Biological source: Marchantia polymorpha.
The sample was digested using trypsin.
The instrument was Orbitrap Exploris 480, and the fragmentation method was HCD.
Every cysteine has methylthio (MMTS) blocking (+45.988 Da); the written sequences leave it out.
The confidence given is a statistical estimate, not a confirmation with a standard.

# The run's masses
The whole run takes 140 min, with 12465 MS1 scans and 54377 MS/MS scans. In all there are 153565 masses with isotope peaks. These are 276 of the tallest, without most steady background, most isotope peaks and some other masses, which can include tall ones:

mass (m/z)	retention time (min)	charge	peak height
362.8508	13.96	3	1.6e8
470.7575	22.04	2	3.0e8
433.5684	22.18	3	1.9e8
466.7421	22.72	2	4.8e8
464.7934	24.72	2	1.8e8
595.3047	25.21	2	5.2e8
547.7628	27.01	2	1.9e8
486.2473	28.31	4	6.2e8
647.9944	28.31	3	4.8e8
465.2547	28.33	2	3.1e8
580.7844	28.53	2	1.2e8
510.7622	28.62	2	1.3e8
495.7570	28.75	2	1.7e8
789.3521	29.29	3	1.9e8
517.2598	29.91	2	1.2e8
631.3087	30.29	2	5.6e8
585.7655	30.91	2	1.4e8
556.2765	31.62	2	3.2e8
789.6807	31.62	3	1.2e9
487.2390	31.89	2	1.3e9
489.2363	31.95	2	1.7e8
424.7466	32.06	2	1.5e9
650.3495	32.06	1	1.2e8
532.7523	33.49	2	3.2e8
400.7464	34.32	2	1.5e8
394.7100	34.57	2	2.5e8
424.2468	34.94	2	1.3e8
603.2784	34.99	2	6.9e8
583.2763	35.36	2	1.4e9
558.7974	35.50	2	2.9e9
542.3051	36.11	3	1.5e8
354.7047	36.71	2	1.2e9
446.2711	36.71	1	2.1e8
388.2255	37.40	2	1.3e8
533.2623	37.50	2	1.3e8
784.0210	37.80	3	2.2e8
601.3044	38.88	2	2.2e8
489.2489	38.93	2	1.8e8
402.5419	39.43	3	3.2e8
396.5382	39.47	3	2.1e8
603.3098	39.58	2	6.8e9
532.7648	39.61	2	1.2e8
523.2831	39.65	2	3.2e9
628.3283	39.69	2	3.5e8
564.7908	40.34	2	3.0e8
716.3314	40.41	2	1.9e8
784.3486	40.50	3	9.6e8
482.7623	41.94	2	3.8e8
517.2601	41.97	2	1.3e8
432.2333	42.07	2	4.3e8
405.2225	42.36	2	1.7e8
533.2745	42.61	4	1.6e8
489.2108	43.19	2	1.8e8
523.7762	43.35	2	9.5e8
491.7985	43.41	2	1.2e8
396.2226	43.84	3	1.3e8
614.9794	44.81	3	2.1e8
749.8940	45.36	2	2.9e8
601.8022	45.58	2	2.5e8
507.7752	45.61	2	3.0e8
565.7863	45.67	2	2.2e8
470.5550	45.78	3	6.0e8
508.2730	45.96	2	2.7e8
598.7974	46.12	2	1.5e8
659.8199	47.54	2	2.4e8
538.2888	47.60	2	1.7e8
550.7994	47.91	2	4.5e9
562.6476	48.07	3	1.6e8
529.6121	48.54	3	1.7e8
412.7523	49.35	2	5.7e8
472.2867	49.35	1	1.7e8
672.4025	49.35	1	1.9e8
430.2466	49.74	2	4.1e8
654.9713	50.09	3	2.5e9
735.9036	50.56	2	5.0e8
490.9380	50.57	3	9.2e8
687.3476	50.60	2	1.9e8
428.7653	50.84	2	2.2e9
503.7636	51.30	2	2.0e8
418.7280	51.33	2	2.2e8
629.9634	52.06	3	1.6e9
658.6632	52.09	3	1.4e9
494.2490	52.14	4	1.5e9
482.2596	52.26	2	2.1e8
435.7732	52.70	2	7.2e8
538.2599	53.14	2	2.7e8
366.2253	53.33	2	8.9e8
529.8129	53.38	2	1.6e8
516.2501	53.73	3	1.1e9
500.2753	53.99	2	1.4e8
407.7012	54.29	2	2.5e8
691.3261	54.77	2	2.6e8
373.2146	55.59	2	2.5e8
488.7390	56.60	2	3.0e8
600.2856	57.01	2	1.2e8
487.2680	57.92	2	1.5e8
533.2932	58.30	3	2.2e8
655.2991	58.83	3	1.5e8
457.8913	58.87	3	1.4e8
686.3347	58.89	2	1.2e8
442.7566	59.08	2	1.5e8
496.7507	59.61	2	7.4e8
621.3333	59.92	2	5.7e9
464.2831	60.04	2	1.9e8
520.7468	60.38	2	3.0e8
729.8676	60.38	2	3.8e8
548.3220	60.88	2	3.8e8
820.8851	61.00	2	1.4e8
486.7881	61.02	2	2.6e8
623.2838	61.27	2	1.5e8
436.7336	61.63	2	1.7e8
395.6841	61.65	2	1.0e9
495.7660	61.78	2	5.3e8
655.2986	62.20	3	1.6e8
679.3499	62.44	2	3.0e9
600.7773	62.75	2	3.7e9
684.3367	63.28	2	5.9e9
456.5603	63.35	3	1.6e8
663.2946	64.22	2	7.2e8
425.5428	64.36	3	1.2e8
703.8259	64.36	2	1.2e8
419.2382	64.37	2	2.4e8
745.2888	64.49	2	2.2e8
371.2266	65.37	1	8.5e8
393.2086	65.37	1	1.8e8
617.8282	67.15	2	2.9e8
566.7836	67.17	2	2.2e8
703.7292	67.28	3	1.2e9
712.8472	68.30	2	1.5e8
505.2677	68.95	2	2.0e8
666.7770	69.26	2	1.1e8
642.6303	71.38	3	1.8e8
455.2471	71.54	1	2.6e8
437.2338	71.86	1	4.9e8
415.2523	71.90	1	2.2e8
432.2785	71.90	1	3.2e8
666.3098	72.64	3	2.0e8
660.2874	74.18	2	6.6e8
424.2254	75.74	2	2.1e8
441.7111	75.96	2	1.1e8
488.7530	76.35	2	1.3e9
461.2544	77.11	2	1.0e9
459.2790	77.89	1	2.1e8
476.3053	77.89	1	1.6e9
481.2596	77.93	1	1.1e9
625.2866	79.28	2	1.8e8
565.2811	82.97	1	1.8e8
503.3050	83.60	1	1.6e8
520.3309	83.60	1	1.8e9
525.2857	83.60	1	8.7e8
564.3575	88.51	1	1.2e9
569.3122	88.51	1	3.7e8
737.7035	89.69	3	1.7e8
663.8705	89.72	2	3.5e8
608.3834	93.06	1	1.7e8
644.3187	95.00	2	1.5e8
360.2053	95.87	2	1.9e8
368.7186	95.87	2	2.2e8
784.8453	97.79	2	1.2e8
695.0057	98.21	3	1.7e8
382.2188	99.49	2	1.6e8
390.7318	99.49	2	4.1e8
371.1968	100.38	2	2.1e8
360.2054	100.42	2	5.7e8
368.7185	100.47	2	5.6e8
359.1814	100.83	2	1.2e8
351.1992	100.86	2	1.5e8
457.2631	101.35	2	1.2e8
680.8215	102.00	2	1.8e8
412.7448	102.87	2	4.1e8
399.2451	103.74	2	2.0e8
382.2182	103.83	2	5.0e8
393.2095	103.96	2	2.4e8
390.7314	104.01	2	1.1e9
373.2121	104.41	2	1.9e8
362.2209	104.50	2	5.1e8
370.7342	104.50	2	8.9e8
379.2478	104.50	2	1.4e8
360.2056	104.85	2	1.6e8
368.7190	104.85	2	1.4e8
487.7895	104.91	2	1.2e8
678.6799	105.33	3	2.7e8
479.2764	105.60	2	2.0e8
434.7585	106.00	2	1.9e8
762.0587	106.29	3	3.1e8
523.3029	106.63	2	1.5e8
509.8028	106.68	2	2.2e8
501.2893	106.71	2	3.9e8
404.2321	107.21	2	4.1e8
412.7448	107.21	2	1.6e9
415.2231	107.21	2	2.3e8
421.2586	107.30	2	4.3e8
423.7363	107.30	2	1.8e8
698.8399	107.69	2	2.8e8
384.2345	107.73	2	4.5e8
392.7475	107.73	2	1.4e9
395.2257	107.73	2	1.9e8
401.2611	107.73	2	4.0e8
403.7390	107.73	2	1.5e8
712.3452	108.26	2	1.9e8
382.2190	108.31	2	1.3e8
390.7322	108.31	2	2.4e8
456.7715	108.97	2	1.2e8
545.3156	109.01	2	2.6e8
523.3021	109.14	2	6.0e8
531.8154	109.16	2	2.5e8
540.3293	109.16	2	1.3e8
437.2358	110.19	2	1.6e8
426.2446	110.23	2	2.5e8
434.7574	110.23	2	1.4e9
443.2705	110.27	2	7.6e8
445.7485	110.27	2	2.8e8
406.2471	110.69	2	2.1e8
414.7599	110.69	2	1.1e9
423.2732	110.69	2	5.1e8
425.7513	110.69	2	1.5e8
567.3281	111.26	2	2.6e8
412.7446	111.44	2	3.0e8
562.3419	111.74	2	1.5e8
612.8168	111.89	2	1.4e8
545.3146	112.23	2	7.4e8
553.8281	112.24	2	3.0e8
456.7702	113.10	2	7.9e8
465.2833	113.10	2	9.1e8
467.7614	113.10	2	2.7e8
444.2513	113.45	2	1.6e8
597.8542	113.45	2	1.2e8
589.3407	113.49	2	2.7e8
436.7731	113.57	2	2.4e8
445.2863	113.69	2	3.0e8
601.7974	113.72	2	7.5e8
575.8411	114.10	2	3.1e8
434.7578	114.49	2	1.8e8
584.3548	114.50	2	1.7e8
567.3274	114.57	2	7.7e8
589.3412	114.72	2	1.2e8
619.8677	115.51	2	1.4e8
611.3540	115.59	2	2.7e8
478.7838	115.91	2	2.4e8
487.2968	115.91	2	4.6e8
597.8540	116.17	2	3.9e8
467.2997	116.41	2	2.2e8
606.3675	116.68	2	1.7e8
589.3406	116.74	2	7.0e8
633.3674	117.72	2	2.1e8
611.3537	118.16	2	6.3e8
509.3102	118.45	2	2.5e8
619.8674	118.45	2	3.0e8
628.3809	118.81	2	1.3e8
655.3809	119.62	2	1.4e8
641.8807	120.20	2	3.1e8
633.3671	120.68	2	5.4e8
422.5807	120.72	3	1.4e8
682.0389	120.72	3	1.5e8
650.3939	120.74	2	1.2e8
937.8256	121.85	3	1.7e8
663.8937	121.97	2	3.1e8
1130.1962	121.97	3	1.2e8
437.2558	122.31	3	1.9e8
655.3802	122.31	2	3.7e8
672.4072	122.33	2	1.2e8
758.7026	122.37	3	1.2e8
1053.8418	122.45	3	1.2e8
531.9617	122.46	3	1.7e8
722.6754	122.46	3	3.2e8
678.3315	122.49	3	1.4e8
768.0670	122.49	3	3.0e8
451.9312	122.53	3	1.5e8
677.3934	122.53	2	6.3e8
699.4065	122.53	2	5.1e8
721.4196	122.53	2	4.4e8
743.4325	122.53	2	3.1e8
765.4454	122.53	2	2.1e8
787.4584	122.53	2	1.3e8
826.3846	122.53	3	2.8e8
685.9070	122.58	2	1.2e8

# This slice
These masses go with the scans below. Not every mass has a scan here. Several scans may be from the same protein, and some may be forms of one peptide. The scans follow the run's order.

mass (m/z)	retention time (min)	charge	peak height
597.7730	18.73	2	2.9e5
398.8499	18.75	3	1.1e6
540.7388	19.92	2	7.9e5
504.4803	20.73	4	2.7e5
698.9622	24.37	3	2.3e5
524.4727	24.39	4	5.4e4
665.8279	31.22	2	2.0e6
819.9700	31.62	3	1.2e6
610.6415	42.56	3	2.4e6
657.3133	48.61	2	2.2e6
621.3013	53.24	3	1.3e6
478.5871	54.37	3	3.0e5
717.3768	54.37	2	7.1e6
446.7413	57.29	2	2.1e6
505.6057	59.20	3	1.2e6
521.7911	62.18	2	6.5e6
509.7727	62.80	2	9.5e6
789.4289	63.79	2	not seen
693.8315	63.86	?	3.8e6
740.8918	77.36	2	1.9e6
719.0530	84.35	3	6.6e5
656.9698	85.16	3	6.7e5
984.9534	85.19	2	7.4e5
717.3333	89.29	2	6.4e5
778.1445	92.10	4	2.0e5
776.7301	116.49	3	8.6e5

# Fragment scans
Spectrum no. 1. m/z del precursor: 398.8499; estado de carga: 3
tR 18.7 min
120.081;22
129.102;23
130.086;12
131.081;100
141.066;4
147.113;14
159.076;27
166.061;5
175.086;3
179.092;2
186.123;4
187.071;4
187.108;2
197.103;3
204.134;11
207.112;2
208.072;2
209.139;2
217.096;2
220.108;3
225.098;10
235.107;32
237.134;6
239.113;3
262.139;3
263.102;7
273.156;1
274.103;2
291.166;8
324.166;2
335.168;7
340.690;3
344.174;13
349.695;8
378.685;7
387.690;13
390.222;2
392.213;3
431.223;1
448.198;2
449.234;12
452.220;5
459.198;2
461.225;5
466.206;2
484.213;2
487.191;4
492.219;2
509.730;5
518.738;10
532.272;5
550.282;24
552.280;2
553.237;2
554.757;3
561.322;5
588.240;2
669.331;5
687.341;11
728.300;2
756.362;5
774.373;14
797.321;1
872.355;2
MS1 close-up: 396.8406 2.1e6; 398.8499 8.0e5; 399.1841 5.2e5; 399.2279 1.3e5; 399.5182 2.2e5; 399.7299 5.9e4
Assignments: y1 at 147.113; y2 at 204.134; y3 at 291.166; y4 at 392.213; y5 at 449.234; y6 at 550.282; y7 at 687.341; y7 2+ at 344.174; y8 at 774.373; y8 2+ at 387.690; y9 2+ at 461.225; y10 2+ at 518.738; b2 at 159.076; b3 at 274.103; y1-H2O at 129.102; y1-NH3 at 130.086; y2-H2O at 186.123; y2-NH3 at 187.108; y3-H2O at 273.156; y5-H2O at 431.223; y6-H2O at 532.272; y7-H2O at 669.331; y7-H2O 2+ at 335.168; y8-H2O at 756.362; y8-H2O 2+ at 378.685; y9-H2O 2+ at 452.220; y10-H2O 2+ at 509.730; b2-H2O at 141.066; b7-H2O at 728.300; a2 at 131.081; internal AD at 187.071; internal SH-CO at 197.103; internal FS-CO at 207.112; internal FS-H2O at 217.096; internal SH at 225.098; internal FS at 235.107; internal HT at 239.113; internal DF at 263.102; internal DFSH at 487.191; immonium F at 120.081
Proposed sequence: SADFSHTGTSGK
Match confidence: 99%
Other contenders: n/a
From: C2H2-type domain-containing protein (AXG93_2294s1380, A0A176WEI8)

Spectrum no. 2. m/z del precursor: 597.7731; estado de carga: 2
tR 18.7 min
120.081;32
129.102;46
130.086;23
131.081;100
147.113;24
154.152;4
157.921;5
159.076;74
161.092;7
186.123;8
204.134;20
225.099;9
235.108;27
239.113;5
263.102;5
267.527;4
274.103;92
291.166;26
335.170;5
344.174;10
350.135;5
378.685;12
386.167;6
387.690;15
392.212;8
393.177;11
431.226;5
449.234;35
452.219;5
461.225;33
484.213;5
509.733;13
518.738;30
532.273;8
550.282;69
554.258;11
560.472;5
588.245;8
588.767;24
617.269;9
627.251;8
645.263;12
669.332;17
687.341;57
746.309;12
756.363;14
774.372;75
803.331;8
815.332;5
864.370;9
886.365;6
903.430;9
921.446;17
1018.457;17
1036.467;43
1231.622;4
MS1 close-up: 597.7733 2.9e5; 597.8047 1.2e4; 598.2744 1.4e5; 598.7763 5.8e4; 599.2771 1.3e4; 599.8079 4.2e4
Same neutral mass as scan 1, at another charge and at about the same time. Recurring here: that scan's y5, y6, y7, y7 2+, y8, y8 2+, y9 2+ and y10 2+.
Assignments: y1 at 147.113; y2 at 204.134; y3 at 291.166; y4 at 392.212; y5 at 449.234; y6 at 550.282; y7 at 687.341; y7 2+ at 344.174; y8 at 774.372; y8 2+ at 387.690; y9 at 921.446; y9 2+ at 461.225; y10 at 1036.467; y10 2+ at 518.738; y11 2+ at 554.258; b2 at 159.076; b3 at 274.103; b6 at 645.263; b7 at 746.309; b8 at 803.331; y1-H2O at 129.102; y1-NH3 at 130.086; y2-H2O at 186.123; y5-H2O at 431.226; y6-H2O at 532.273; y7-H2O at 669.332; y7-H2O 2+ at 335.170; y8-H2O at 756.363; y8-H2O 2+ at 378.685; y9-H2O at 903.430; y9-H2O 2+ at 452.219; y10-H2O at 1018.457; y10-H2O 2+ at 509.733; b6-H2O at 627.251; b9-H2O at 886.365; a2 at 131.081; a6 at 617.269; prec-H2O 2+ at 588.767; internal SH at 225.099; internal FS at 235.108; internal HT at 239.113; internal DF at 263.102; internal DFS at 350.135; immonium F at 120.081
Proposed sequence: SADFSHTGTSGK
Match confidence: 99%
Other contenders: n/a
From: C2H2-type domain-containing protein (AXG93_2294s1380, A0A176WEI8)

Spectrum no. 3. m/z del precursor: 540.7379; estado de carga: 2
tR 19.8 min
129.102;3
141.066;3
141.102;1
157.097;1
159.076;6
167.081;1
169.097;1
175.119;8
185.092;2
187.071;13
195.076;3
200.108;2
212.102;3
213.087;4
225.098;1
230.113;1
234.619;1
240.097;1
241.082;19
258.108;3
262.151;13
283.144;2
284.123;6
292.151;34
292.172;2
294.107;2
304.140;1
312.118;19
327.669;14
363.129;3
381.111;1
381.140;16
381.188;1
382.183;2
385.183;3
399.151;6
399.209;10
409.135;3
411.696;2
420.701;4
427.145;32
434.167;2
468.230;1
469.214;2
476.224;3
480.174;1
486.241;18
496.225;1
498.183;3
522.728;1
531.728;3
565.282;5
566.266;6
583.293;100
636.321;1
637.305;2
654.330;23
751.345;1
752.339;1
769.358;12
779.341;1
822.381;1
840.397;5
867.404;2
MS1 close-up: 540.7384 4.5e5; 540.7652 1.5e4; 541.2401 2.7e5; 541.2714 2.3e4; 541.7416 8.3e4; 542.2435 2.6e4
Assignments: y1 at 175.119; y2 at 262.151; y3 at 399.209; y4 at 486.241; y5 at 583.293; y5 2+ at 292.151; y6 at 654.330; y6 2+ at 327.669; y7 at 769.358; y7 2+ at 385.183; y8 at 840.397; y8 2+ at 420.701; b2 at 241.082; b3 at 312.118; b4 at 427.145; b5 at 498.183; y3-NH3 at 382.183; y4-H2O at 468.230; y4-NH3 at 469.214; y5-H2O at 565.282; y5-NH3 at 566.266; y5-H2O 2+ at 283.144; y6-H2O at 636.321; y6-NH3 at 637.305; y7-H2O at 751.345; y8-H2O at 822.381; y8-H2O 2+ at 411.696; b3-H2O at 294.107; b4-H2O at 409.135; b5-H2O at 480.174; a2 at 213.087; a3 at 284.123; a4 at 399.151; prec-H2O 2+ at 531.728; internal AP-CO at 141.102; internal PS-CO at 157.097; internal AD-CO at 159.076; internal PS-H2O at 167.081; internal AP at 169.097; internal PS at 185.092; internal AD at 187.071; internal SH at 225.098; internal ADA at 258.108
Proposed sequence: (pyro)-QEADAPSHSR
Match confidence: 99%
Other contenders: n/a
From: C2H2-type domain-containing protein (AXG93_2294s1380, A0A176WEI8)

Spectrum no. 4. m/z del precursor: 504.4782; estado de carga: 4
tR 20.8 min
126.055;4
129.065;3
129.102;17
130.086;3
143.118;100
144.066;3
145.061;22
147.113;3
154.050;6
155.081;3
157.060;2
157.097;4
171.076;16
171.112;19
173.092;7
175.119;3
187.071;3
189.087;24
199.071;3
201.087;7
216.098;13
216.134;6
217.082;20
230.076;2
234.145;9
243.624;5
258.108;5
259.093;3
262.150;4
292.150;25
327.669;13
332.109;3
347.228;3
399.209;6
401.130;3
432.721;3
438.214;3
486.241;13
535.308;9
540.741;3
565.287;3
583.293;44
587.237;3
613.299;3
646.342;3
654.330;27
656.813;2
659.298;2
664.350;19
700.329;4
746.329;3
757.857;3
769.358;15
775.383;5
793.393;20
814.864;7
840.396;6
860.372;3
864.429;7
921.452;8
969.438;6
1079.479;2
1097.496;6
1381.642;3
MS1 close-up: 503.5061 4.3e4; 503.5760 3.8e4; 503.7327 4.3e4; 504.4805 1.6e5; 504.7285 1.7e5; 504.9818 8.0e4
Compared with scan 3, this peptide measures about 934.42 Da heavier. Shared peaks include that scan's y3, y4, y5, y5 2+, y6, y6 2+, y7 and y8.
Assignments: y1 at 175.119; y2 at 262.150; y3 at 399.209; y4 at 486.241; y4 2+ at 243.624; y5 at 583.293; y5 2+ at 292.150; y6 at 654.330; y6 2+ at 327.669; y7 at 769.358; y8 at 840.396; y9 at 969.438; y10 at 1097.496; y11 2+ at 613.299; y12 2+ at 656.813; y12 3+ at 438.214; y13 2+ at 700.329; y15 2+ at 814.864; b2 at 171.112; y5-H2O at 565.287; y10-H2O at 1079.479; y10-NH3 2+ at 540.741; y13-H2O at 1381.642; a2 at 143.118; internal EA-CO at 173.092; internal AD at 187.071; internal SE-CO at 189.087; internal SE-H2O at 199.071; internal EA at 201.087; internal SK at 216.134; internal SE at 217.082; internal DN at 230.076; internal QE at 258.108; internal SED at 332.109
Proposed sequence: GLSEDNSSKQEADAPSHSR
Match confidence: 90%
Other contenders: n/a
From: C2H2-type domain-containing protein (AXG93_2294s1380, A0A176WEI8)

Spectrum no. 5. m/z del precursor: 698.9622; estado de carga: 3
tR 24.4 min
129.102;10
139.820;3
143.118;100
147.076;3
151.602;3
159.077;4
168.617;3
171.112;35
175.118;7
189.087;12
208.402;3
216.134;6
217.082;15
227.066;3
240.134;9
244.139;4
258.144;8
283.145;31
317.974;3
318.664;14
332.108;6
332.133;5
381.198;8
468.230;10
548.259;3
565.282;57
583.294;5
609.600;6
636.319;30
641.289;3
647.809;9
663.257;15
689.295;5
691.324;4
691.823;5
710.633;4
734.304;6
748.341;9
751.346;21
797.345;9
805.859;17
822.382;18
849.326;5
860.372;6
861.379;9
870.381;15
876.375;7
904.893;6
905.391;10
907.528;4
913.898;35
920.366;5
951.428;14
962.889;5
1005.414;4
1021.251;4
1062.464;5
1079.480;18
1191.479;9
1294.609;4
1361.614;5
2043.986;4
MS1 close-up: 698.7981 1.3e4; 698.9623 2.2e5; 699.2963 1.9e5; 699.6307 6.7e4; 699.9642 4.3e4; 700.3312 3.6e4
Relative to scan 4, the neutral mass is about 79.98 Da heavier. Recurring here: that scan's b2 and y1. Shifted by that mass, divided by the ion's charge: scan 4's y5 2+ to 332.133, y6 to 734.304, y7 to 849.326, y8 to 920.366.
Assignments: y1 at 175.118; y5 at 663.257; y5 2+ at 332.133; y6 at 734.304; y7 at 849.326; y8 at 920.366; y14 2+ at 797.345; y17 2+ at 962.889; b2 at 171.112; b3 at 258.144; y2-H3PO4 at 244.139; y3-H3PO4 at 381.198; y4-H3PO4 at 468.230; y5-H3PO4 at 565.282; y5-H3PO4 2+ at 283.145; y6-H3PO4 at 636.319; y6-H3PO4 2+ at 318.664; y7-H3PO4 at 751.346; y8-H3PO4 at 822.382; y9-H3PO4 at 951.428; y10-H3PO4 at 1079.480; y12-H3PO4 at 1294.609; y12-H3PO4 2+ at 647.809; y13-H3PO4 2+ at 691.324; y14-H3PO4 2+ at 748.341; y15-H3PO4 2+ at 805.859; y16-H3PO4 2+ at 870.381; y17-H3PO4 2+ at 913.898; b3-H2O at 240.134; a2 at 143.118; internal SE-CO at 189.087; internal SK at 216.134; internal SE at 217.082; internal SED at 332.108; y13-H3PO4 2+ isotope at 691.823
Proposed sequence: GLSEDNSSKQEADAPSHS(ph)R
Match confidence: 95%
Other contenders: n/a
From: C2H2-type domain-containing protein (AXG93_2294s1380, A0A176WEI8)

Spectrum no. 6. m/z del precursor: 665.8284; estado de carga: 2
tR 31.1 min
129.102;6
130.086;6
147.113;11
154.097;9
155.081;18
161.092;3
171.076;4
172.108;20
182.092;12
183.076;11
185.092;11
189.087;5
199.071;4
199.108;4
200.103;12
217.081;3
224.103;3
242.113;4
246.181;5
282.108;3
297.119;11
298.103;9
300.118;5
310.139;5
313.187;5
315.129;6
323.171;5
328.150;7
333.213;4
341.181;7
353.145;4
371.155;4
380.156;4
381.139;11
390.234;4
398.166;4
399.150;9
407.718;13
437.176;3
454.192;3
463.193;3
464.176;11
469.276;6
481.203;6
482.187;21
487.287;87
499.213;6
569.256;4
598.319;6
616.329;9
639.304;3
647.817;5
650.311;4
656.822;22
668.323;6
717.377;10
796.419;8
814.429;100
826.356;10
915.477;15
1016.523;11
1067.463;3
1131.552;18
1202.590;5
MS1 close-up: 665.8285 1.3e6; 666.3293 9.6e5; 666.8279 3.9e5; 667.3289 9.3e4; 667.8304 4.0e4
Assignments: y1 at 147.113; y2 at 246.181; y3 at 333.213; y4 at 390.234; y5 at 487.287; y6 at 616.329; y7 at 717.377; y8 at 814.429; y8 2+ at 407.718; y9 at 915.477; y10 at 1016.523; y11 at 1131.552; y12 at 1202.590; b2 at 200.103; b3 at 315.129; y1-H2O at 129.102; y1-NH3 at 130.086; y5-H2O at 469.276; y6-H2O at 598.319; y8-H2O at 796.419; b2-H2O at 182.092; b2-NH3 at 183.076; b3-H2O at 297.119; b3-NH3 at 298.103; b4-H2O at 398.166; b4-NH3 at 399.150; b5-H2O at 499.213; b8-H2O at 826.356; b11-H2O at 1067.463; a2 at 172.108; prec-H2O 2+ at 656.822; internal PG at 155.081; internal DT-CO at 189.087; internal DT-H2O at 199.071; internal TP at 199.108; internal DT at 217.081; internal PGS-H2O at 224.103; internal PGS at 242.113; internal PTE-H2O at 310.139; internal PTE at 328.150; internal PGSV at 341.181; internal EPGS at 371.155; internal PTEPGS at 569.256
Proposed sequence: QADTTPTEPGSVK
Match confidence: 99%
Other contenders: n/a
From: C2H2-type domain-containing protein (AXG93_2294s1380, A0A176WEI8)

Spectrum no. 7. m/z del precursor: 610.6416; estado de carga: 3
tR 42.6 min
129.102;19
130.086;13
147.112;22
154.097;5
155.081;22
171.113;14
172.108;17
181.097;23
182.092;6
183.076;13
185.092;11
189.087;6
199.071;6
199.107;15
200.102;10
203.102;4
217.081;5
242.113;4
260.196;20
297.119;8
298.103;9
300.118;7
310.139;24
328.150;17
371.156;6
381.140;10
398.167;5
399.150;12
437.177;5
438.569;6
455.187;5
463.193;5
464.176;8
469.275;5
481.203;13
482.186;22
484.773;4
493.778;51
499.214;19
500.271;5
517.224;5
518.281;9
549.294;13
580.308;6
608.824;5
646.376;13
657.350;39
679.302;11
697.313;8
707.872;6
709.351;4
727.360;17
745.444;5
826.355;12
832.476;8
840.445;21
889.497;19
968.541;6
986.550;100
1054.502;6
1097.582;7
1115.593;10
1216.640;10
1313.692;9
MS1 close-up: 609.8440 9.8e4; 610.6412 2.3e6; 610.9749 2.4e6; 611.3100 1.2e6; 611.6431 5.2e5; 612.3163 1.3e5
Relative to scan 6, the neutral mass is about 499.26 Da heavier. The peaks in common include that scan's b2 and y1. Shifted by that mass: scan 6's y2 to 745.444 (y6 here), y3 to 832.476 (y7 here), y4 to 889.497 (y8 here), y5 to 986.550 (y9 here), y6 to 1115.593 (y10 here).
Assignments: y1 at 147.112; y2 at 260.196; y4 at 518.281; y5 at 646.376; y6 at 745.444; y7 at 832.476; y8 at 889.497; y9 at 986.550; y9 2+ at 493.778; y10 at 1115.593; y11 at 1216.640; y11 2+ at 608.824; y12 at 1313.692; y12 2+ at 657.350; y13 2+ at 707.872; b2 at 200.102; b5 at 517.224; y1-H2O at 129.102; y1-NH3 at 130.086; y4-H2O at 500.271; y9-H2O at 968.541; y9-H2O 2+ at 484.773; y10-H2O at 1097.582; y10-H2O 2+ at 549.294; b2-H2O at 182.092; b2-NH3 at 183.076; b3-H2O at 297.119; b3-NH3 at 298.103; b4-H2O at 398.167; b4-NH3 at 399.150; b5-H2O at 499.214; b7-H2O at 697.313; b8-H2O at 826.355; a2 at 172.108; internal PG at 155.081; internal TP-CO at 171.113; internal TP-H2O at 181.097; internal TT-H2O at 185.092; internal DT-CO at 189.087; internal DT-H2O at 199.071; internal TP at 199.107; internal TT at 203.102; internal DT at 217.081; internal PGS at 242.113; internal PTE-H2O at 310.139; internal PTE at 328.150; internal EPGS at 371.156; internal PGSVK at 469.275
Proposed sequence: QADTTPTEPGSVKEEIK
Match confidence: 99%
Other contenders: n/a
From: C2H2-type domain-containing protein (AXG93_2294s1380, A0A176WEI8)

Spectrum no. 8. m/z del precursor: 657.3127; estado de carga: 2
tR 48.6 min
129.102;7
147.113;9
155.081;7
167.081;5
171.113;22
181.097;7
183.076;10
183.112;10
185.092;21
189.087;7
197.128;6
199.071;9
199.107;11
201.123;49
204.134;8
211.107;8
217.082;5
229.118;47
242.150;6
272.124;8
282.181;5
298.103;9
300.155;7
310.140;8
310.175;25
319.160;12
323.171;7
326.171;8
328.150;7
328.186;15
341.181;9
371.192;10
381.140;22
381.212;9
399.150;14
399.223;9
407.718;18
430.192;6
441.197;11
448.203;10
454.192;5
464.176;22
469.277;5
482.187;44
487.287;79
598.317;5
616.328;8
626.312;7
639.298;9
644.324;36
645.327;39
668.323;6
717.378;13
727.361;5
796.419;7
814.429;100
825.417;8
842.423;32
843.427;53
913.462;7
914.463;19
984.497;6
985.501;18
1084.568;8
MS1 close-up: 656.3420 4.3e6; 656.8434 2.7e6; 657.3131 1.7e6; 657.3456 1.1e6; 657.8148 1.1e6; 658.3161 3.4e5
Relative to scan 6, this peptide measures about 17.03 Da lighter. Shared peaks include that scan's y1, y5, y6, y7, y8 and y8 2+. Shifted by that mass: that scan's b2 to 183.076, b3 to 298.103.
Assignments: y1 at 147.113; y5 at 487.287; y6 at 616.328; y7 at 717.378; y8 at 814.429; y8 2+ at 407.718; b2 at 183.076; b3 at 298.103; b4 at 399.150; y1-H2O at 129.102; y5-H2O at 469.277; y6-H2O at 598.317; y6-NH3 2+ at 300.155; y8-H2O at 796.419; b4-H2O at 381.140; b5-H2O at 482.187; a2 at 155.081; internal PTE-H2O at 310.140; internal PTE at 328.150; internal PGSV at 341.181
Proposed sequence: (pyro)-QADTTPTEPGSVK
Match confidence: 99%
Other contenders: n/a
From: C2H2-type domain-containing protein (AXG93_2294s1380, A0A176WEI8)

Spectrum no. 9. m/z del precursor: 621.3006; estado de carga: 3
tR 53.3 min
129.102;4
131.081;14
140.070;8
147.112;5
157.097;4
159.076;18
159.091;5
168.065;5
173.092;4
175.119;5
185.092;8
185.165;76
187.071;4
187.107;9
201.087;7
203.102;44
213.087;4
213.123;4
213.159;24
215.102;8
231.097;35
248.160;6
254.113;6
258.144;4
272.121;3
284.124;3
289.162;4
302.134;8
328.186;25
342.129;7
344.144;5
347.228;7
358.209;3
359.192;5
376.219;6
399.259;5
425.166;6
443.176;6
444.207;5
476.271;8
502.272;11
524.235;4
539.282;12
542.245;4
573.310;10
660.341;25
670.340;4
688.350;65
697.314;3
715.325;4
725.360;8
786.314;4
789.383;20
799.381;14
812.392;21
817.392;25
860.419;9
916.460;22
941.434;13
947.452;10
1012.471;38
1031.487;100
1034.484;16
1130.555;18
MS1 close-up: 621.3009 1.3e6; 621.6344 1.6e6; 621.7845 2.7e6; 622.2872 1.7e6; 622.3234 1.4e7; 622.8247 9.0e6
Assignments: y1 at 175.119; y2 at 289.162; y4 at 502.272; y5 at 573.310; y6 at 660.341; y7 at 789.383; y8 at 860.419; y9 at 947.452; y10 at 1034.484; b2 at 159.076; b3 at 258.144; b5 at 444.207; b8 at 715.325; b8-H2O at 697.314; a2 at 131.081; internal GEP at 284.124; internal ISSA at 359.192
Proposed sequence: SAVGEPSSISSAESANVNR
Match confidence: 99%
Other contenders: n/a
From: C2H2-type domain-containing protein (AXG93_2294s1380, A0A176WEI8)
Apparently also in the isolation window: TEAESWYQTK, charge 2, m/z 621.78; its peaks: y1 at 147.112; b2 at 231.097; y2 at 248.160; b3 at 302.134; y3 at 376.219; y4 at 539.282; y5 at 725.360; y6 at 812.392; y7 at 941.434; y8 at 1012.471

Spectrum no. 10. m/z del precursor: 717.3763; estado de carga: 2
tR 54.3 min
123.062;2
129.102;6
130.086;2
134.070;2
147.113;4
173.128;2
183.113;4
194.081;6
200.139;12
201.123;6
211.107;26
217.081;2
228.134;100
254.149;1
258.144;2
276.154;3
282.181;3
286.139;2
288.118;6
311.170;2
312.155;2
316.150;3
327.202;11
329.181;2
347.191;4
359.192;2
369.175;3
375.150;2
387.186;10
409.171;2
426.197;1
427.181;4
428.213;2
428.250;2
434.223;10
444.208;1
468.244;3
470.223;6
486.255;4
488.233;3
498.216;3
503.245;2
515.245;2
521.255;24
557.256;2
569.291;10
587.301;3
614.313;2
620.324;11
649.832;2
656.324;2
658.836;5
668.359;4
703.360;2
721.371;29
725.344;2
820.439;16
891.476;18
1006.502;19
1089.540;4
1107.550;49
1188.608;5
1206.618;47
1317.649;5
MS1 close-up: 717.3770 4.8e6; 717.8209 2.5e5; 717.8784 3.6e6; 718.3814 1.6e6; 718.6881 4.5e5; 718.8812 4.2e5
Assignments: y1 at 147.113; y2 at 276.154; y3 at 347.191; y4 at 434.223; y5 at 521.255; y6 at 620.324; y7 at 721.371; y8 at 820.439; y9 at 891.476; y10 at 1006.502; y11 at 1107.550; y12 at 1206.618; b2 at 228.134; b3 at 327.202; b4 at 428.250; b6 at 614.313; y1-H2O at 129.102; y1-NH3 at 130.086; y2-H2O at 258.144; y3-H2O at 329.181; y5-H2O at 503.245; y7-H2O at 703.360; y11-H2O at 1089.540; y12-H2O at 1188.608; y13-NH3 at 1317.649; y13-H2O 2+ at 658.836; b2-NH3 at 211.107; a2 at 200.139; internal VT-CO at 173.128; internal VT-H2O at 183.113; internal VT at 201.123; internal TD at 217.081; internal DAV at 286.139; internal TDA at 288.118; internal VTD at 316.150; internal SSAE at 375.150; internal VTDA at 387.186; internal QVTD at 444.208
Proposed sequence: VQVTDAVTVSSAEK
Match confidence: 99%
Other contenders: n/a
From: C2H2-type domain-containing protein (AXG93_2294s1380, A0A176WEI8)

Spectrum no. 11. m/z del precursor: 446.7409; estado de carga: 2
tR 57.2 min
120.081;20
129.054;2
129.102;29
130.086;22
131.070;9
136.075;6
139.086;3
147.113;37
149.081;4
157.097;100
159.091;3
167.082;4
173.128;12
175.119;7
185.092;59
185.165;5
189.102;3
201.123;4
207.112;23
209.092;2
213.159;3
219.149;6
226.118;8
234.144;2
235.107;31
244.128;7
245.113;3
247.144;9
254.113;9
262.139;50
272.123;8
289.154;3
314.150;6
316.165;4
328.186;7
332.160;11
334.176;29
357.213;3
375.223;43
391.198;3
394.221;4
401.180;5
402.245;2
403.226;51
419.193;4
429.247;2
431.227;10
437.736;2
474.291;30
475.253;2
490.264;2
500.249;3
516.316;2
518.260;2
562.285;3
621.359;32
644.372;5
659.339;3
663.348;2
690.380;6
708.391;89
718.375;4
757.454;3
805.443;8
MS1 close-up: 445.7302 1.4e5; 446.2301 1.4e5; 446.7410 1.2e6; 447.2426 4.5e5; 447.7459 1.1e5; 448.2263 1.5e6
Assignments: y1 at 147.113; y2 at 262.139; y3 at 375.223; y4 at 474.291; y5 at 621.359; y6 at 708.391; y7 at 805.443; y7 2+ at 403.226; b2 at 185.092; b3 at 272.123; b4 at 419.193; b5 at 518.260; y1-H2O at 129.102; y1-NH3 at 130.086; y2-NH3 at 245.113; y3-H2O at 357.213; y6-H2O at 690.380; y7-H2O 2+ at 394.221; b2-H2O at 167.082; b3-H2O at 254.113; b4-H2O at 401.180; b5-H2O at 500.249; a2 at 157.097; a3 at 244.128; a4 at 391.198; a5 at 490.264; prec-H2O 2+ at 437.736; internal VL-CO at 185.165; internal SF-CO at 207.112; internal VL at 213.159; internal FV-CO at 219.149; internal SF at 235.107; internal FV at 247.144; internal PSF-H2O at 314.150; internal SFV-H2O at 316.165; internal VLD at 328.186; internal PSF at 332.160; internal SFV at 334.176; internal PSFV at 431.227; internal FVLD at 475.253; internal PSFVLD at 659.339; immonium F at 120.081
Proposed sequence: SPSFVLDK
Match confidence: 99%
Other contenders: n/a
From: C2H2-type domain-containing protein (AXG93_2294s1380, A0A176WEI8)

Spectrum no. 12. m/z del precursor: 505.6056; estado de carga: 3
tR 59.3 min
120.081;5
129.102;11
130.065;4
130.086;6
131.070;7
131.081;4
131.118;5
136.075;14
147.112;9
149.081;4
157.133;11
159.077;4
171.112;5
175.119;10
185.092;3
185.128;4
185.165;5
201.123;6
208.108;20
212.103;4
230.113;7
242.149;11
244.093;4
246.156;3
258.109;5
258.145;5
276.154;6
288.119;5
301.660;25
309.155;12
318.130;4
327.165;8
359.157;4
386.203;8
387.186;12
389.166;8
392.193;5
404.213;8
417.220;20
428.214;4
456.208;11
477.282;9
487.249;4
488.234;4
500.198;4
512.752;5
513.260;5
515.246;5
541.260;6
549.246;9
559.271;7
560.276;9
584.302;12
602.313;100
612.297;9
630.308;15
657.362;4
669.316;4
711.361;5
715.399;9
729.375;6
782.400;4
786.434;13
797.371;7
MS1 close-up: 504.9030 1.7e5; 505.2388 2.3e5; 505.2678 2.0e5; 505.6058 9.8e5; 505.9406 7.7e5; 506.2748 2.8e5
Assignments: y1 at 147.112; y2 at 276.154; y3 at 404.213; y5 at 602.313; y5 2+ at 301.660; y6 at 715.399; y7 at 786.434; b2 at 242.149; b5 at 559.271; b6 at 630.308; b7 at 729.375; y1-H2O at 129.102; y1-NH3 at 130.086; y2-H2O at 258.145; y3-H2O at 386.203; y3-NH3 at 387.186; y4-H2O at 487.249; y4-NH3 at 488.234; y5-H2O at 584.302; b5-H2O at 541.260; b6-H2O at 612.297; b7-H2O at 711.361; b8-H2O at 782.400; internal AI-CO at 157.133; internal AV at 171.112; internal AI at 185.128; internal QT-H2O at 212.103; internal QT at 230.113; internal QE at 258.109; internal TDA at 288.119; internal PTQ-H2O at 309.155; internal TTD at 318.130; internal PTQ at 327.165; internal TQE at 359.157; internal TTDA at 389.166; internal PTQE at 456.208
Proposed sequence: LQTTDAVAIPTQEK
Match confidence: 99%
Other contenders: n/a
From: C2H2-type domain-containing protein (AXG93_2294s1380, A0A176WEI8)

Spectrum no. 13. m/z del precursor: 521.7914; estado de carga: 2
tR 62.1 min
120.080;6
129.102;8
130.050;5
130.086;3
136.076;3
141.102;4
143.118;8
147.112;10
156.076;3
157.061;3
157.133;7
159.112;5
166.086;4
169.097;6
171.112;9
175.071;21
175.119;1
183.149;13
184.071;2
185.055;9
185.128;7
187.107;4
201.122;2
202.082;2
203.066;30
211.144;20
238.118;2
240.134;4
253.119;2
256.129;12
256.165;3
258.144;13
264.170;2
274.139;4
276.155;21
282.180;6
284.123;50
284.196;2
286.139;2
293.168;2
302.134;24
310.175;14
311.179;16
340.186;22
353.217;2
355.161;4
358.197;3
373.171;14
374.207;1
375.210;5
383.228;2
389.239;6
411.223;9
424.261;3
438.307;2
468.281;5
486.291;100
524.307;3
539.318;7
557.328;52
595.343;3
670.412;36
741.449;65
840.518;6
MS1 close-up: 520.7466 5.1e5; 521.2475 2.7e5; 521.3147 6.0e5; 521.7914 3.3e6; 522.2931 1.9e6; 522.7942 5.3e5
Assignments: y1 at 147.112; y2 at 276.155; y3 at 389.239; y4 at 486.291; y5 at 557.328; y6 at 670.412; y7 at 741.449; y8 at 840.518; b2 at 203.066; b3 at 302.134; b4 at 373.171; y1-H2O at 129.102; y1-NH3 at 130.086; y2-H2O at 258.144; y4-H2O at 468.281; y5-H2O at 539.318; b2-H2O at 185.055; b3-H2O at 284.123; b4-H2O at 355.161; a2 at 175.071; a3 at 274.139; internal AP-CO at 141.102; internal VA-CO at 143.118; internal AI-CO at 157.133; internal SV-CO at 159.112; internal AP at 169.097; internal VA at 171.112; internal PL-CO at 183.149; internal AI at 185.128; internal SV at 187.107; internal PL at 211.144; internal AIA at 256.165; internal IAP at 282.180; internal VAI at 284.196; internal PLE at 340.186; internal AIAP at 353.217; internal APLE at 411.223
Proposed sequence: DSVAIAPLEK
Match confidence: 99%
Other contenders: n/a
From: C2H2-type domain-containing protein (AXG93_2294s1380, A0A176WEI8)

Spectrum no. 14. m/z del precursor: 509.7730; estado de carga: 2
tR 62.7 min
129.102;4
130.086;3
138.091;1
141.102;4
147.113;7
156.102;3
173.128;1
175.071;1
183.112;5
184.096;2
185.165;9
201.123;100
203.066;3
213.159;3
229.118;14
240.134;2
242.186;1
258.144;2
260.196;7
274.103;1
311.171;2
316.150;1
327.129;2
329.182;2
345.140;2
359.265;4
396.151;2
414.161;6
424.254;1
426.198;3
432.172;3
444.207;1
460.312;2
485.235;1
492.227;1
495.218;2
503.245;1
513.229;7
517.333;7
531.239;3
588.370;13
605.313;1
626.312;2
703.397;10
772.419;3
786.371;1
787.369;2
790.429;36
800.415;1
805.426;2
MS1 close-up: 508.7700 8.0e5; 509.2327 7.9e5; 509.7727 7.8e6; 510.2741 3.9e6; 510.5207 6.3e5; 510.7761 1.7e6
Assignments: y1 at 147.113; y2 at 260.196; y3 at 359.265; y4 at 460.312; y5 at 517.333; y6 at 588.370; y7 at 703.397; y8 at 790.429; b2 at 229.118; b3 at 316.150; y1-H2O at 129.102; y1-NH3 at 130.086; y2-H2O at 242.186; y8-H2O at 772.419; a2 at 201.123; internal SD-CO at 175.071; internal VL-CO at 185.165; internal SD at 203.066; internal VL at 213.159; internal GTV-H2O at 240.134; internal GTV at 258.144; internal SDA at 274.103; internal AGTV at 329.182; internal DAGT at 345.140
Proposed sequence: DLSDAGTVLK
Match confidence: 99%
Other contenders: n/a
From: C2H2-type domain-containing protein (AXG93_2294s1380, A0A176WEI8)

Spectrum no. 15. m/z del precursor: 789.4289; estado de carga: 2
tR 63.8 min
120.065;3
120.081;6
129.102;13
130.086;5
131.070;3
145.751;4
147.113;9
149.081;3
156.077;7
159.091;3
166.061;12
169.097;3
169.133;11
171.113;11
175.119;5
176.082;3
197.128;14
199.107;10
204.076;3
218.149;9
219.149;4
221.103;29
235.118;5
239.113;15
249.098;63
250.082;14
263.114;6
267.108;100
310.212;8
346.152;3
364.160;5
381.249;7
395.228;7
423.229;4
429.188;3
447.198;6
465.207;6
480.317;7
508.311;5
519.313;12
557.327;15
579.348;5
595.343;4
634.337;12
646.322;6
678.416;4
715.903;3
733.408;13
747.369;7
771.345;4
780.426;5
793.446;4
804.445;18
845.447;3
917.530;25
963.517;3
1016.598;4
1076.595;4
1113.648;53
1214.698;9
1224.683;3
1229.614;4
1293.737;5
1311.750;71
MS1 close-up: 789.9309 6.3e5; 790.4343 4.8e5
Assignments: y1 at 147.113; y2 at 218.149; y5 at 519.313; y6 at 634.337; y7 at 733.408; y8 at 804.445; y9 at 917.530; y10 at 1016.598; y11 at 1113.648; y11 2+ at 557.327; y12 at 1214.698; y13 at 1311.750; b2 at 267.108; b3 at 364.160; b4 at 465.207; b8 at 845.447; b8 2+ at 423.229; y1-H2O at 129.102; y1-NH3 at 130.086; y13-H2O at 1293.737; y14-H2O 2+ at 715.903; b2-H2O at 249.098; b3-H2O at 346.152; b4-H2O at 447.198; b12-H2O at 1229.614; a2 at 239.113; prec-H2O 2+ at 780.426; internal PV-CO at 169.133; internal AV at 171.113; internal PV at 197.128; internal PT at 199.107; internal HP at 235.118; internal PVL at 310.212; internal PVLA at 381.249; internal PTPV at 395.228; internal PVLAV at 480.317; internal PTPVL at 508.311; internal PTPVLA at 579.348; internal PVLAVD at 595.343
Proposed sequence: EHPTPVLAVDTSLAK
Match confidence: 99%
Other contenders: n/a
From: C2H2-type domain-containing protein (AXG93_2294s1380, A0A176WEI8)

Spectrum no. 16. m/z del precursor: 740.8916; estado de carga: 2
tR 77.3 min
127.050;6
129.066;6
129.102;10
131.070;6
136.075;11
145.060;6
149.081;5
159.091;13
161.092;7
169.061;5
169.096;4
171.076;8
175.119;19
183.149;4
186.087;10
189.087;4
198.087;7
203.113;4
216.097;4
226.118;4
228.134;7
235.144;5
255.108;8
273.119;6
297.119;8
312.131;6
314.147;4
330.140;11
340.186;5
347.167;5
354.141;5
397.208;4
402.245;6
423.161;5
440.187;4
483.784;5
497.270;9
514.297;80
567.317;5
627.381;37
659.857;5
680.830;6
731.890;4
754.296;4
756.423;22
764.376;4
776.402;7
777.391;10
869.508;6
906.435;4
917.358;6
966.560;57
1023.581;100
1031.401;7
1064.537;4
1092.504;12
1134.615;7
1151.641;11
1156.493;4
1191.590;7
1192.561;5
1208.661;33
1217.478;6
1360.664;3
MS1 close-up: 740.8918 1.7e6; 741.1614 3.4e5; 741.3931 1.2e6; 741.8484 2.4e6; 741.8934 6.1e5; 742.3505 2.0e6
Assignments: y1 at 175.119; y4 at 514.297; y5 at 627.381; y6 at 756.423; y7 at 869.508; y8 at 966.560; y8 2+ at 483.784; y9 at 1023.581; y10 at 1151.641; y11 at 1208.661; b2 at 145.060; b3 at 273.119; b4 at 330.140; b11 at 1064.537; y4-NH3 at 497.270; y10-NH3 at 1134.615; y10-H2O 2+ at 567.317; y12-H2O 2+ at 659.857; b2-H2O at 127.050; b3-H2O at 255.108; b4-H2O at 312.131; b5-H2O at 440.187; prec-H2O 2+ at 731.890; internal QG at 186.087; internal SQ-H2O at 198.087; internal SQ at 216.097; internal QGQ at 314.147; internal PLE at 340.186; internal GPLE at 397.208
Proposed sequence: GSQGQGPLEIPLER
Match confidence: 99%
Other contenders: n/a
From: C2H2-type domain-containing protein (AXG93_2294s1380, A0A176WEI8)

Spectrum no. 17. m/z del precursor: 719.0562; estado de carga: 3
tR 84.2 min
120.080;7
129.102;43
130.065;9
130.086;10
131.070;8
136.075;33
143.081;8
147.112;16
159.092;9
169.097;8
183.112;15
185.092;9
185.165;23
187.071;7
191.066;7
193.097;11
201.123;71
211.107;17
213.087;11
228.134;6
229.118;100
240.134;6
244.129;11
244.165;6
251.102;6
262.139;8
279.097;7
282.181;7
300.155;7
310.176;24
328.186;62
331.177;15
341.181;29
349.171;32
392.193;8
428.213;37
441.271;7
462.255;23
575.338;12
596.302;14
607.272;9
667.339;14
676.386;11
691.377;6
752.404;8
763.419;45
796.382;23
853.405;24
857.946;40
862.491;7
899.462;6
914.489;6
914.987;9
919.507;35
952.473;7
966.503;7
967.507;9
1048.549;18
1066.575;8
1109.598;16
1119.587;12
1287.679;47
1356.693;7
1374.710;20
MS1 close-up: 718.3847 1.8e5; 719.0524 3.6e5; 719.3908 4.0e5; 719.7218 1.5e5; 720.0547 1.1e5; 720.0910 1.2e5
Assignments: y1 at 147.112; y2 at 262.139; y3 at 349.171; y4 at 462.255; y5 at 575.338; y6 at 676.386; y7 at 763.419; y8 at 862.491; y9 at 919.507; y10 at 1048.549; y11 at 1119.587; y13 at 1287.679; y14 at 1374.710; y17 2+ at 857.946; y18 2+ at 914.489; b2 at 229.118; b3 at 328.186; b4 at 441.271; y1-H2O at 129.102; y1-NH3 at 130.086; y2-H2O at 244.129; y14-H2O at 1356.693; b2-H2O at 211.107; b3-H2O at 310.176; a2 at 201.123; internal AA at 143.081; internal PA at 169.097; internal SP at 185.092; internal EG at 187.071; internal PD at 213.087; internal PAA at 240.134; internal PDK at 341.181; internal PDKS at 428.213; internal PDKSPA at 596.302; y18 2+ isotope at 914.987
Proposed sequence: EVVIPDKSPAAEGVSTIISDK
Match confidence: 99%
Other contenders: n/a
From: C2H2-type domain-containing protein (AXG93_2294s1380, A0A176WEI8)

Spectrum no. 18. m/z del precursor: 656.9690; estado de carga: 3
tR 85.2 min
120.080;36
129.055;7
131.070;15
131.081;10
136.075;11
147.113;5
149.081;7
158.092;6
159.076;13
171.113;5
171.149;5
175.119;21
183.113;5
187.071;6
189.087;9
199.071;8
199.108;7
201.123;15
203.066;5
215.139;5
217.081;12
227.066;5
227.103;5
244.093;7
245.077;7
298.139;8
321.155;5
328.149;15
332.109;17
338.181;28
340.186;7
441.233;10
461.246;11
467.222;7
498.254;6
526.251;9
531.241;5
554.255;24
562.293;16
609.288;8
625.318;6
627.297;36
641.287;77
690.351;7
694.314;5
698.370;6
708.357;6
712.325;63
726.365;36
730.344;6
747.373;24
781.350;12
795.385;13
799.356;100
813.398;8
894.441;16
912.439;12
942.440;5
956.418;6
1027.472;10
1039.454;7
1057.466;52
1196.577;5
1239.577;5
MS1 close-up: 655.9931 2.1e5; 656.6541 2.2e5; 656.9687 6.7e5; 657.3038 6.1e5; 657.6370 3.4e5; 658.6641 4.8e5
Assignments: y1 at 175.119; y2 at 338.181; y3 at 467.222; y4 at 554.255; y5 at 641.287; y6 at 712.325; y7 at 799.356; y8 at 912.439; y9 at 1027.472; b2 at 199.108; b3 at 328.149; b4 at 441.233; b5 at 498.254; b6 at 627.297; b7 at 726.365; b8 at 813.398; b9 at 942.440; b10 at 1057.466; y1-NH3 at 158.092; y2-NH3 at 321.155; y6-H2O at 694.314; y7-H2O at 781.350; b6-H2O at 609.288; b7-H2O at 708.357; b8-H2O at 795.385; b10-H2O at 1039.454; b12-H2O at 1239.577; a2 at 171.113; a7 at 698.370; internal SA-CO at 131.081; internal SA at 159.076; internal LS-H2O at 183.113; internal GE at 187.071; internal SE-H2O at 199.071; internal LS at 201.123; internal SE at 217.081; internal ED-H2O at 227.066; internal PE at 227.103; internal ED at 245.077; internal SED at 332.109; internal PEL at 340.186; internal PELGE at 526.251; internal PELGEV at 625.318; immonium Y at 136.075
Proposed sequence: TPELGEVSEDLSASSEYR
Match confidence: 98%
Other contenders: n/a
From: C2H2-type domain-containing protein (AXG93_2294s1380, A0A176WEI8)
Apparently also in the isolation window: STVDQLQSDVFGQTGQTR, charge 3, m/z 656.32; its peaks: b2 at 189.087; y4 at 461.246; b5 at 531.241; y5 at 562.293; y6 at 690.351; y7 at 747.373; y8 at 894.441

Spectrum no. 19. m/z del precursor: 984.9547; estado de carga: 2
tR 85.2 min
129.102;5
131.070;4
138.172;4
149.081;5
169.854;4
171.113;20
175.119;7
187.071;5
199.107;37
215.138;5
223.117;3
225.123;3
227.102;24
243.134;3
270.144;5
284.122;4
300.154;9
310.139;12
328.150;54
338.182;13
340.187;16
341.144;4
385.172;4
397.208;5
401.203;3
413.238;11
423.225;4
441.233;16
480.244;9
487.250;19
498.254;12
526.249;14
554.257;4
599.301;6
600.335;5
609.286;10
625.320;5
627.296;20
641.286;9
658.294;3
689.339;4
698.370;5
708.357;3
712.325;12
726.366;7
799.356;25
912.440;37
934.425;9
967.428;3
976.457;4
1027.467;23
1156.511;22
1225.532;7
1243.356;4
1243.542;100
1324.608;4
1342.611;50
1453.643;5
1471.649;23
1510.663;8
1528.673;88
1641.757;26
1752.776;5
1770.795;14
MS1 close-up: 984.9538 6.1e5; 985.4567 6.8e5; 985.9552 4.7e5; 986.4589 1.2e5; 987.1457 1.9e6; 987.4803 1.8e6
The same neutral mass as scan 18, at another charge and at about the same time. Shared peaks include that scan's y1, y2, y4, y5, y6, y7, y8 and y9.
Assignments: y1 at 175.119; y2 at 338.182; y4 at 554.257; y5 at 641.286; y6 at 712.325; y7 at 799.356; y8 at 912.440; y9 at 1027.467; y10 at 1156.511; y11 at 1243.542; y12 at 1342.611; y13 at 1471.649; y14 at 1528.673; y15 at 1641.757; y16 at 1770.795; y17 2+ at 934.425; b2 at 199.107; b3 at 328.150; b4 at 441.233; b5 at 498.254; b6 at 627.296; b7 at 726.366; y11-H2O at 1225.532; y12-H2O at 1324.608; y13-H2O at 1453.643; y14-H2O at 1510.663; y16-H2O at 1752.776; b3-H2O at 310.139; b4-H2O at 423.225; b5-H2O at 480.244; b6-H2O at 609.286; b7-H2O at 708.357; a2 at 171.113; a3 at 300.154; a4 at 413.238; a6 at 599.301; a7 at 698.370; internal GE at 187.071; internal EL-CO at 215.138; internal EL-H2O at 225.123; internal PE at 227.102; internal EL at 243.134; internal PEL at 340.187; internal PELG at 397.208; internal PELGE at 526.249; internal PELGEV at 625.320
Proposed sequence: TPELGEVSEDLSASSEYR
Match confidence: 99%
Other contenders: n/a
From: C2H2-type domain-containing protein (AXG93_2294s1380, A0A176WEI8)

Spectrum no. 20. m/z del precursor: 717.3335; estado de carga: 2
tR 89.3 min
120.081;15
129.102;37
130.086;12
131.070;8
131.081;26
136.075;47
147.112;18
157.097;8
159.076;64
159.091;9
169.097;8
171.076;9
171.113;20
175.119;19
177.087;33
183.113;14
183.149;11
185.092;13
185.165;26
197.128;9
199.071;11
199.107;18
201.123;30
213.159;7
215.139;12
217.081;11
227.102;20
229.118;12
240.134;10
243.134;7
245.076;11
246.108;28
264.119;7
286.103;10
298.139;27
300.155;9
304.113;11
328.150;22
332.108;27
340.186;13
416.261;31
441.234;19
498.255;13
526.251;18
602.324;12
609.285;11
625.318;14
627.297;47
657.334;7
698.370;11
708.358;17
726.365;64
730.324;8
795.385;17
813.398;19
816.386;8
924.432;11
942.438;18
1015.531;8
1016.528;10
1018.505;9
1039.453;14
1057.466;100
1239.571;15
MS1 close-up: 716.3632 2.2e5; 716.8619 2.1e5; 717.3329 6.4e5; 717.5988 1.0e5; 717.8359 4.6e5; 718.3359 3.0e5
Relative to scan 18, the neutral mass is about 535.23 Da lighter. Recurring here: scan 18's b3, b4, b5, b6, b7, b8, b9 and b10. Shifted by that mass: scan 18's y6 to 177.087 (y2 here), y7 to 264.119 (y3 here).
Assignments: y2 at 177.087; y3 at 264.119; b2 at 199.107; b3 at 328.150; b4 at 441.234; b5 at 498.255; b6 at 627.297; b7 at 726.365; b8 at 813.398; b9 at 942.438; b10 at 1057.466; y2-H2O at 159.076; y3-H2O at 246.108; b6-H2O at 609.285; b7-H2O at 708.358; b8-H2O at 795.385; b9-H2O at 924.432; b10-H2O at 1039.453; b12-H2O at 1239.571; a2 at 171.113; a3 at 300.155; a7 at 698.370; internal LS-H2O at 183.113; internal SE-H2O at 199.071; internal LS at 201.123; internal EL-CO at 215.139; internal SE at 217.081; internal PE at 227.102; internal EV at 229.118; internal EL at 243.134; internal ED at 245.076; internal SED at 332.108; internal PEL at 340.186; internal PELGE at 526.251; internal PELGEV at 625.318
Proposed sequence: TPELGEVSEDLSAS
Match confidence: 99%
Other contenders: n/a
From: C2H2-type domain-containing protein (AXG93_2294s1380, A0A176WEI8)

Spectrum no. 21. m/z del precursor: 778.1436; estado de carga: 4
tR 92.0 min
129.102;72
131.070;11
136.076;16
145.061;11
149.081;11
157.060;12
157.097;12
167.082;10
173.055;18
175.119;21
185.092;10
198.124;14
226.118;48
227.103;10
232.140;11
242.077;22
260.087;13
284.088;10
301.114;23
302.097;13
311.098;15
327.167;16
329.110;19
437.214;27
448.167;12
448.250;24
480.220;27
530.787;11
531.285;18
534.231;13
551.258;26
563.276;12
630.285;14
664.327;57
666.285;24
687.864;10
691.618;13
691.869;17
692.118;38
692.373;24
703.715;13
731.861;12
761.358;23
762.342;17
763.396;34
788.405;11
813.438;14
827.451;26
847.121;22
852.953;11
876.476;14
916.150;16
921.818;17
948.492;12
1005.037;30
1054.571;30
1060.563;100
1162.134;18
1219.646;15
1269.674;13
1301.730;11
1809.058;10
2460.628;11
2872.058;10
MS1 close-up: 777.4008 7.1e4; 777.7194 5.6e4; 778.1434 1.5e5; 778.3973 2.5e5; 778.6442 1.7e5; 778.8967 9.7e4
Assignments: y1 at 175.119; y4 at 448.250; y5 at 563.276; y6 at 664.327; y7 at 763.396; y8 at 876.476; y10 at 1060.563; y10 2+ at 530.787; y12 at 1301.730; y17 2+ at 948.492; y18 2+ at 1005.037; y19 2+ at 1054.571; y23 2+ at 1269.674; y25 3+ at 921.818; b2 at 173.055; b3 at 260.087; b3-H2O at 242.077; b4-H2O at 329.110; a2 at 145.061; internal PQT at 327.167
Proposed sequence: GDSSPQTDTIVLQDHDVLKPSLVTDSVSR
Match confidence: 99%
Other contenders: n/a
From: C2H2-type domain-containing protein (AXG93_2294s1380, A0A176WEI8)

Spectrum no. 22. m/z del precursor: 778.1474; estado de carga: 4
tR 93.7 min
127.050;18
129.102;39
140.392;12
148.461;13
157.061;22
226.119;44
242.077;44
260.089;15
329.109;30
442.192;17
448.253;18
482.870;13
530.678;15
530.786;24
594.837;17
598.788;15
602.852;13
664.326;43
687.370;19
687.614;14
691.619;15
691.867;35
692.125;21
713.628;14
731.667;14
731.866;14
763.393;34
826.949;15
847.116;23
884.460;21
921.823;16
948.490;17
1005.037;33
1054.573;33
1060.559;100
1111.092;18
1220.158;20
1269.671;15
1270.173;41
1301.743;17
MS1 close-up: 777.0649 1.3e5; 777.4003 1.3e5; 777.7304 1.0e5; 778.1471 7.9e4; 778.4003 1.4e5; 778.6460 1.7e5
The same precursor as scan 21, but 2 min later. The peaks in common include that scan's y10, y10 2+, y12, y17 2+, y18 2+, y19 2+, y23 2+ and y25 3+.
Assignments: y4 at 448.253; y6 at 664.326; y7 at 763.393; y10 at 1060.559; y10 2+ at 530.786; y11 2+ at 594.837; y12 at 1301.743; y15 2+ at 826.949; y16 2+ at 884.460; y17 2+ at 948.490; y18 2+ at 1005.037; y19 2+ at 1054.573; y23 2+ at 1269.671; y25 3+ at 921.823; b3 at 260.089; b3-H2O at 242.077; b4-H2O at 329.109; internal PQ at 226.119; internal PQTD at 442.192; y23 2+ isotope at 1270.173
Proposed sequence: GDSSPQTDTIVLQDHDVLKPSLVTDSVSR
Match confidence: 99%
Other contenders: n/a
From: C2H2-type domain-containing protein (AXG93_2294s1380, A0A176WEI8)

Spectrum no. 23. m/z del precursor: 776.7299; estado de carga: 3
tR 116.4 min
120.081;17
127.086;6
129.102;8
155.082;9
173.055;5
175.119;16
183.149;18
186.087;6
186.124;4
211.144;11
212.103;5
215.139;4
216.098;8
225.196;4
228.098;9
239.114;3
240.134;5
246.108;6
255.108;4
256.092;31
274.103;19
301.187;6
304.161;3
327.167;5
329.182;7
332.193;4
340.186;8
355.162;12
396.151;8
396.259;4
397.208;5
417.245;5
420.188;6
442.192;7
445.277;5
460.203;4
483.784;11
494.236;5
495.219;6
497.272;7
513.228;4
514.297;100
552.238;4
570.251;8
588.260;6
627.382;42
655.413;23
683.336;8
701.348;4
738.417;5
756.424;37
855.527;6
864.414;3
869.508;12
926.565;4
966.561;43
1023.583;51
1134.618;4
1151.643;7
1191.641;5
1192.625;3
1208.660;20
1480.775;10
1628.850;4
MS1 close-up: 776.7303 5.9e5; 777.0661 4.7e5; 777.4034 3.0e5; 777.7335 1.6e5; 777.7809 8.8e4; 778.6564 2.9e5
Relative to scan 16, the neutral mass is about 847.40 Da heavier. Recurring here: that scan's y5, y6, y7, y8, y8 2+, y9, y10 and y11.
Assignments: y1 at 175.119; y2 at 304.161; y3 at 417.245; y4 at 514.297; y5 at 627.382; y6 at 756.424; y7 at 869.508; y8 at 966.561; y8 2+ at 483.784; y9 at 1023.583; y10 at 1151.643; y11 at 1208.660; y14 at 1480.775; b2 at 173.055; b3 at 274.103; b5 at 460.203; b7 at 588.260; b8 at 701.348; y4-NH3 at 497.272; y6-H2O at 738.417; y10-NH3 at 1134.618; y11-NH3 at 1191.641; b3-H2O at 256.092; b4-H2O at 355.162; b5-H2O at 442.192; b6-H2O at 513.228; b7-H2O at 570.251; b8-H2O at 683.336; a3 at 246.108; internal GP-CO at 127.086; internal GP at 155.082; internal PL-CO at 183.149; internal QG at 186.087; internal PL at 211.144; internal SQ at 216.098; internal SAGI at 329.182; internal PLE at 340.186; internal GPLE at 397.208; internal FGSQ at 420.188; immonium F at 120.081
Proposed sequence: DGTVSAGIFGSQGQGPLEIPLER
Match confidence: 99%
Other contenders: n/a
From: C2H2-type domain-containing protein (AXG93_2294s1380, A0A176WEI8)

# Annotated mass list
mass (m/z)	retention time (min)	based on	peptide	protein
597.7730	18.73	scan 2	SADFSHTGTSGK	C2H2-type domain-containing protein (A0A176WEI8)
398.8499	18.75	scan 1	SADFSHTGTSGK	C2H2-type domain-containing protein (A0A176WEI8)
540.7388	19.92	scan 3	(pyro)-QEADAPSHSR	C2H2-type domain-containing protein (A0A176WEI8)
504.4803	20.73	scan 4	GLSEDNSSKQEADAPSHSR	C2H2-type domain-containing protein (A0A176WEI8)
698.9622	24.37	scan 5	GLSEDNSSKQEADAPSHS(ph)R	C2H2-type domain-containing protein (A0A176WEI8)
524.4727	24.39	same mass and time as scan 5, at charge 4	GLSEDNSSKQEADAPSHS(ph)R	C2H2-type domain-containing protein (A0A176WEI8)
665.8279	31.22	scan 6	QADTTPTEPGSVK	C2H2-type domain-containing protein (A0A176WEI8)
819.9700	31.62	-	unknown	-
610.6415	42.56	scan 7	QADTTPTEPGSVKEEIK	C2H2-type domain-containing protein (A0A176WEI8)
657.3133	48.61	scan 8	(pyro)-QADTTPTEPGSVK	C2H2-type domain-containing protein (A0A176WEI8)
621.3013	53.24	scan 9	SAVGEPSSISSAESANVNR	C2H2-type domain-containing protein (A0A176WEI8)
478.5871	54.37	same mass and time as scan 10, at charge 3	VQVTDAVTVSSAEK	C2H2-type domain-containing protein (A0A176WEI8)
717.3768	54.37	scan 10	VQVTDAVTVSSAEK	C2H2-type domain-containing protein (A0A176WEI8)
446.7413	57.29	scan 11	SPSFVLDK	C2H2-type domain-containing protein (A0A176WEI8)
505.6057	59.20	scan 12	LQTTDAVAIPTQEK	C2H2-type domain-containing protein (A0A176WEI8)
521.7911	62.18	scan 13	DSVAIAPLEK	C2H2-type domain-containing protein (A0A176WEI8)
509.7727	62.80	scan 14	DLSDAGTVLK	C2H2-type domain-containing protein (A0A176WEI8)
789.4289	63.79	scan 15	EHPTPVLAVDTSLAK	C2H2-type domain-containing protein (A0A176WEI8)
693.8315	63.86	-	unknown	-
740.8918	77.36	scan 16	GSQGQGPLEIPLER	C2H2-type domain-containing protein (A0A176WEI8)
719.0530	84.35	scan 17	EVVIPDKSPAAEGVSTIISDK	C2H2-type domain-containing protein (A0A176WEI8)
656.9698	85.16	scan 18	TPELGEVSEDLSASSEYR	C2H2-type domain-containing protein (A0A176WEI8)
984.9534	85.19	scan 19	TPELGEVSEDLSASSEYR	C2H2-type domain-containing protein (A0A176WEI8)
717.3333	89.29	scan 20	TPELGEVSEDLSAS	C2H2-type domain-containing protein (A0A176WEI8)
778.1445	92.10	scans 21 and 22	GDSSPQTDTIVLQDHDVLKPSLVTDSVSR	C2H2-type domain-containing protein (A0A176WEI8)
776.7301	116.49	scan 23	DGTVSAGIFGSQGQGPLEIPLER	C2H2-type domain-containing protein (A0A176WEI8)

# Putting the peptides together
- Scans 1, 2, 3, 4, 5, 6, 7, 8, 9, 10, 11, 12, 13, 14, 15, 16, 17, 18, 19, 20, 21, 22 and 23: 18 peptides of C2H2-type domain-containing protein (AXG93_2294s1380, A0A176WEI8). These scans cover residues 489-500, 533-550, 552-570, 614-637, 666-679, 704-830 and 850-864 of its 1153 residues.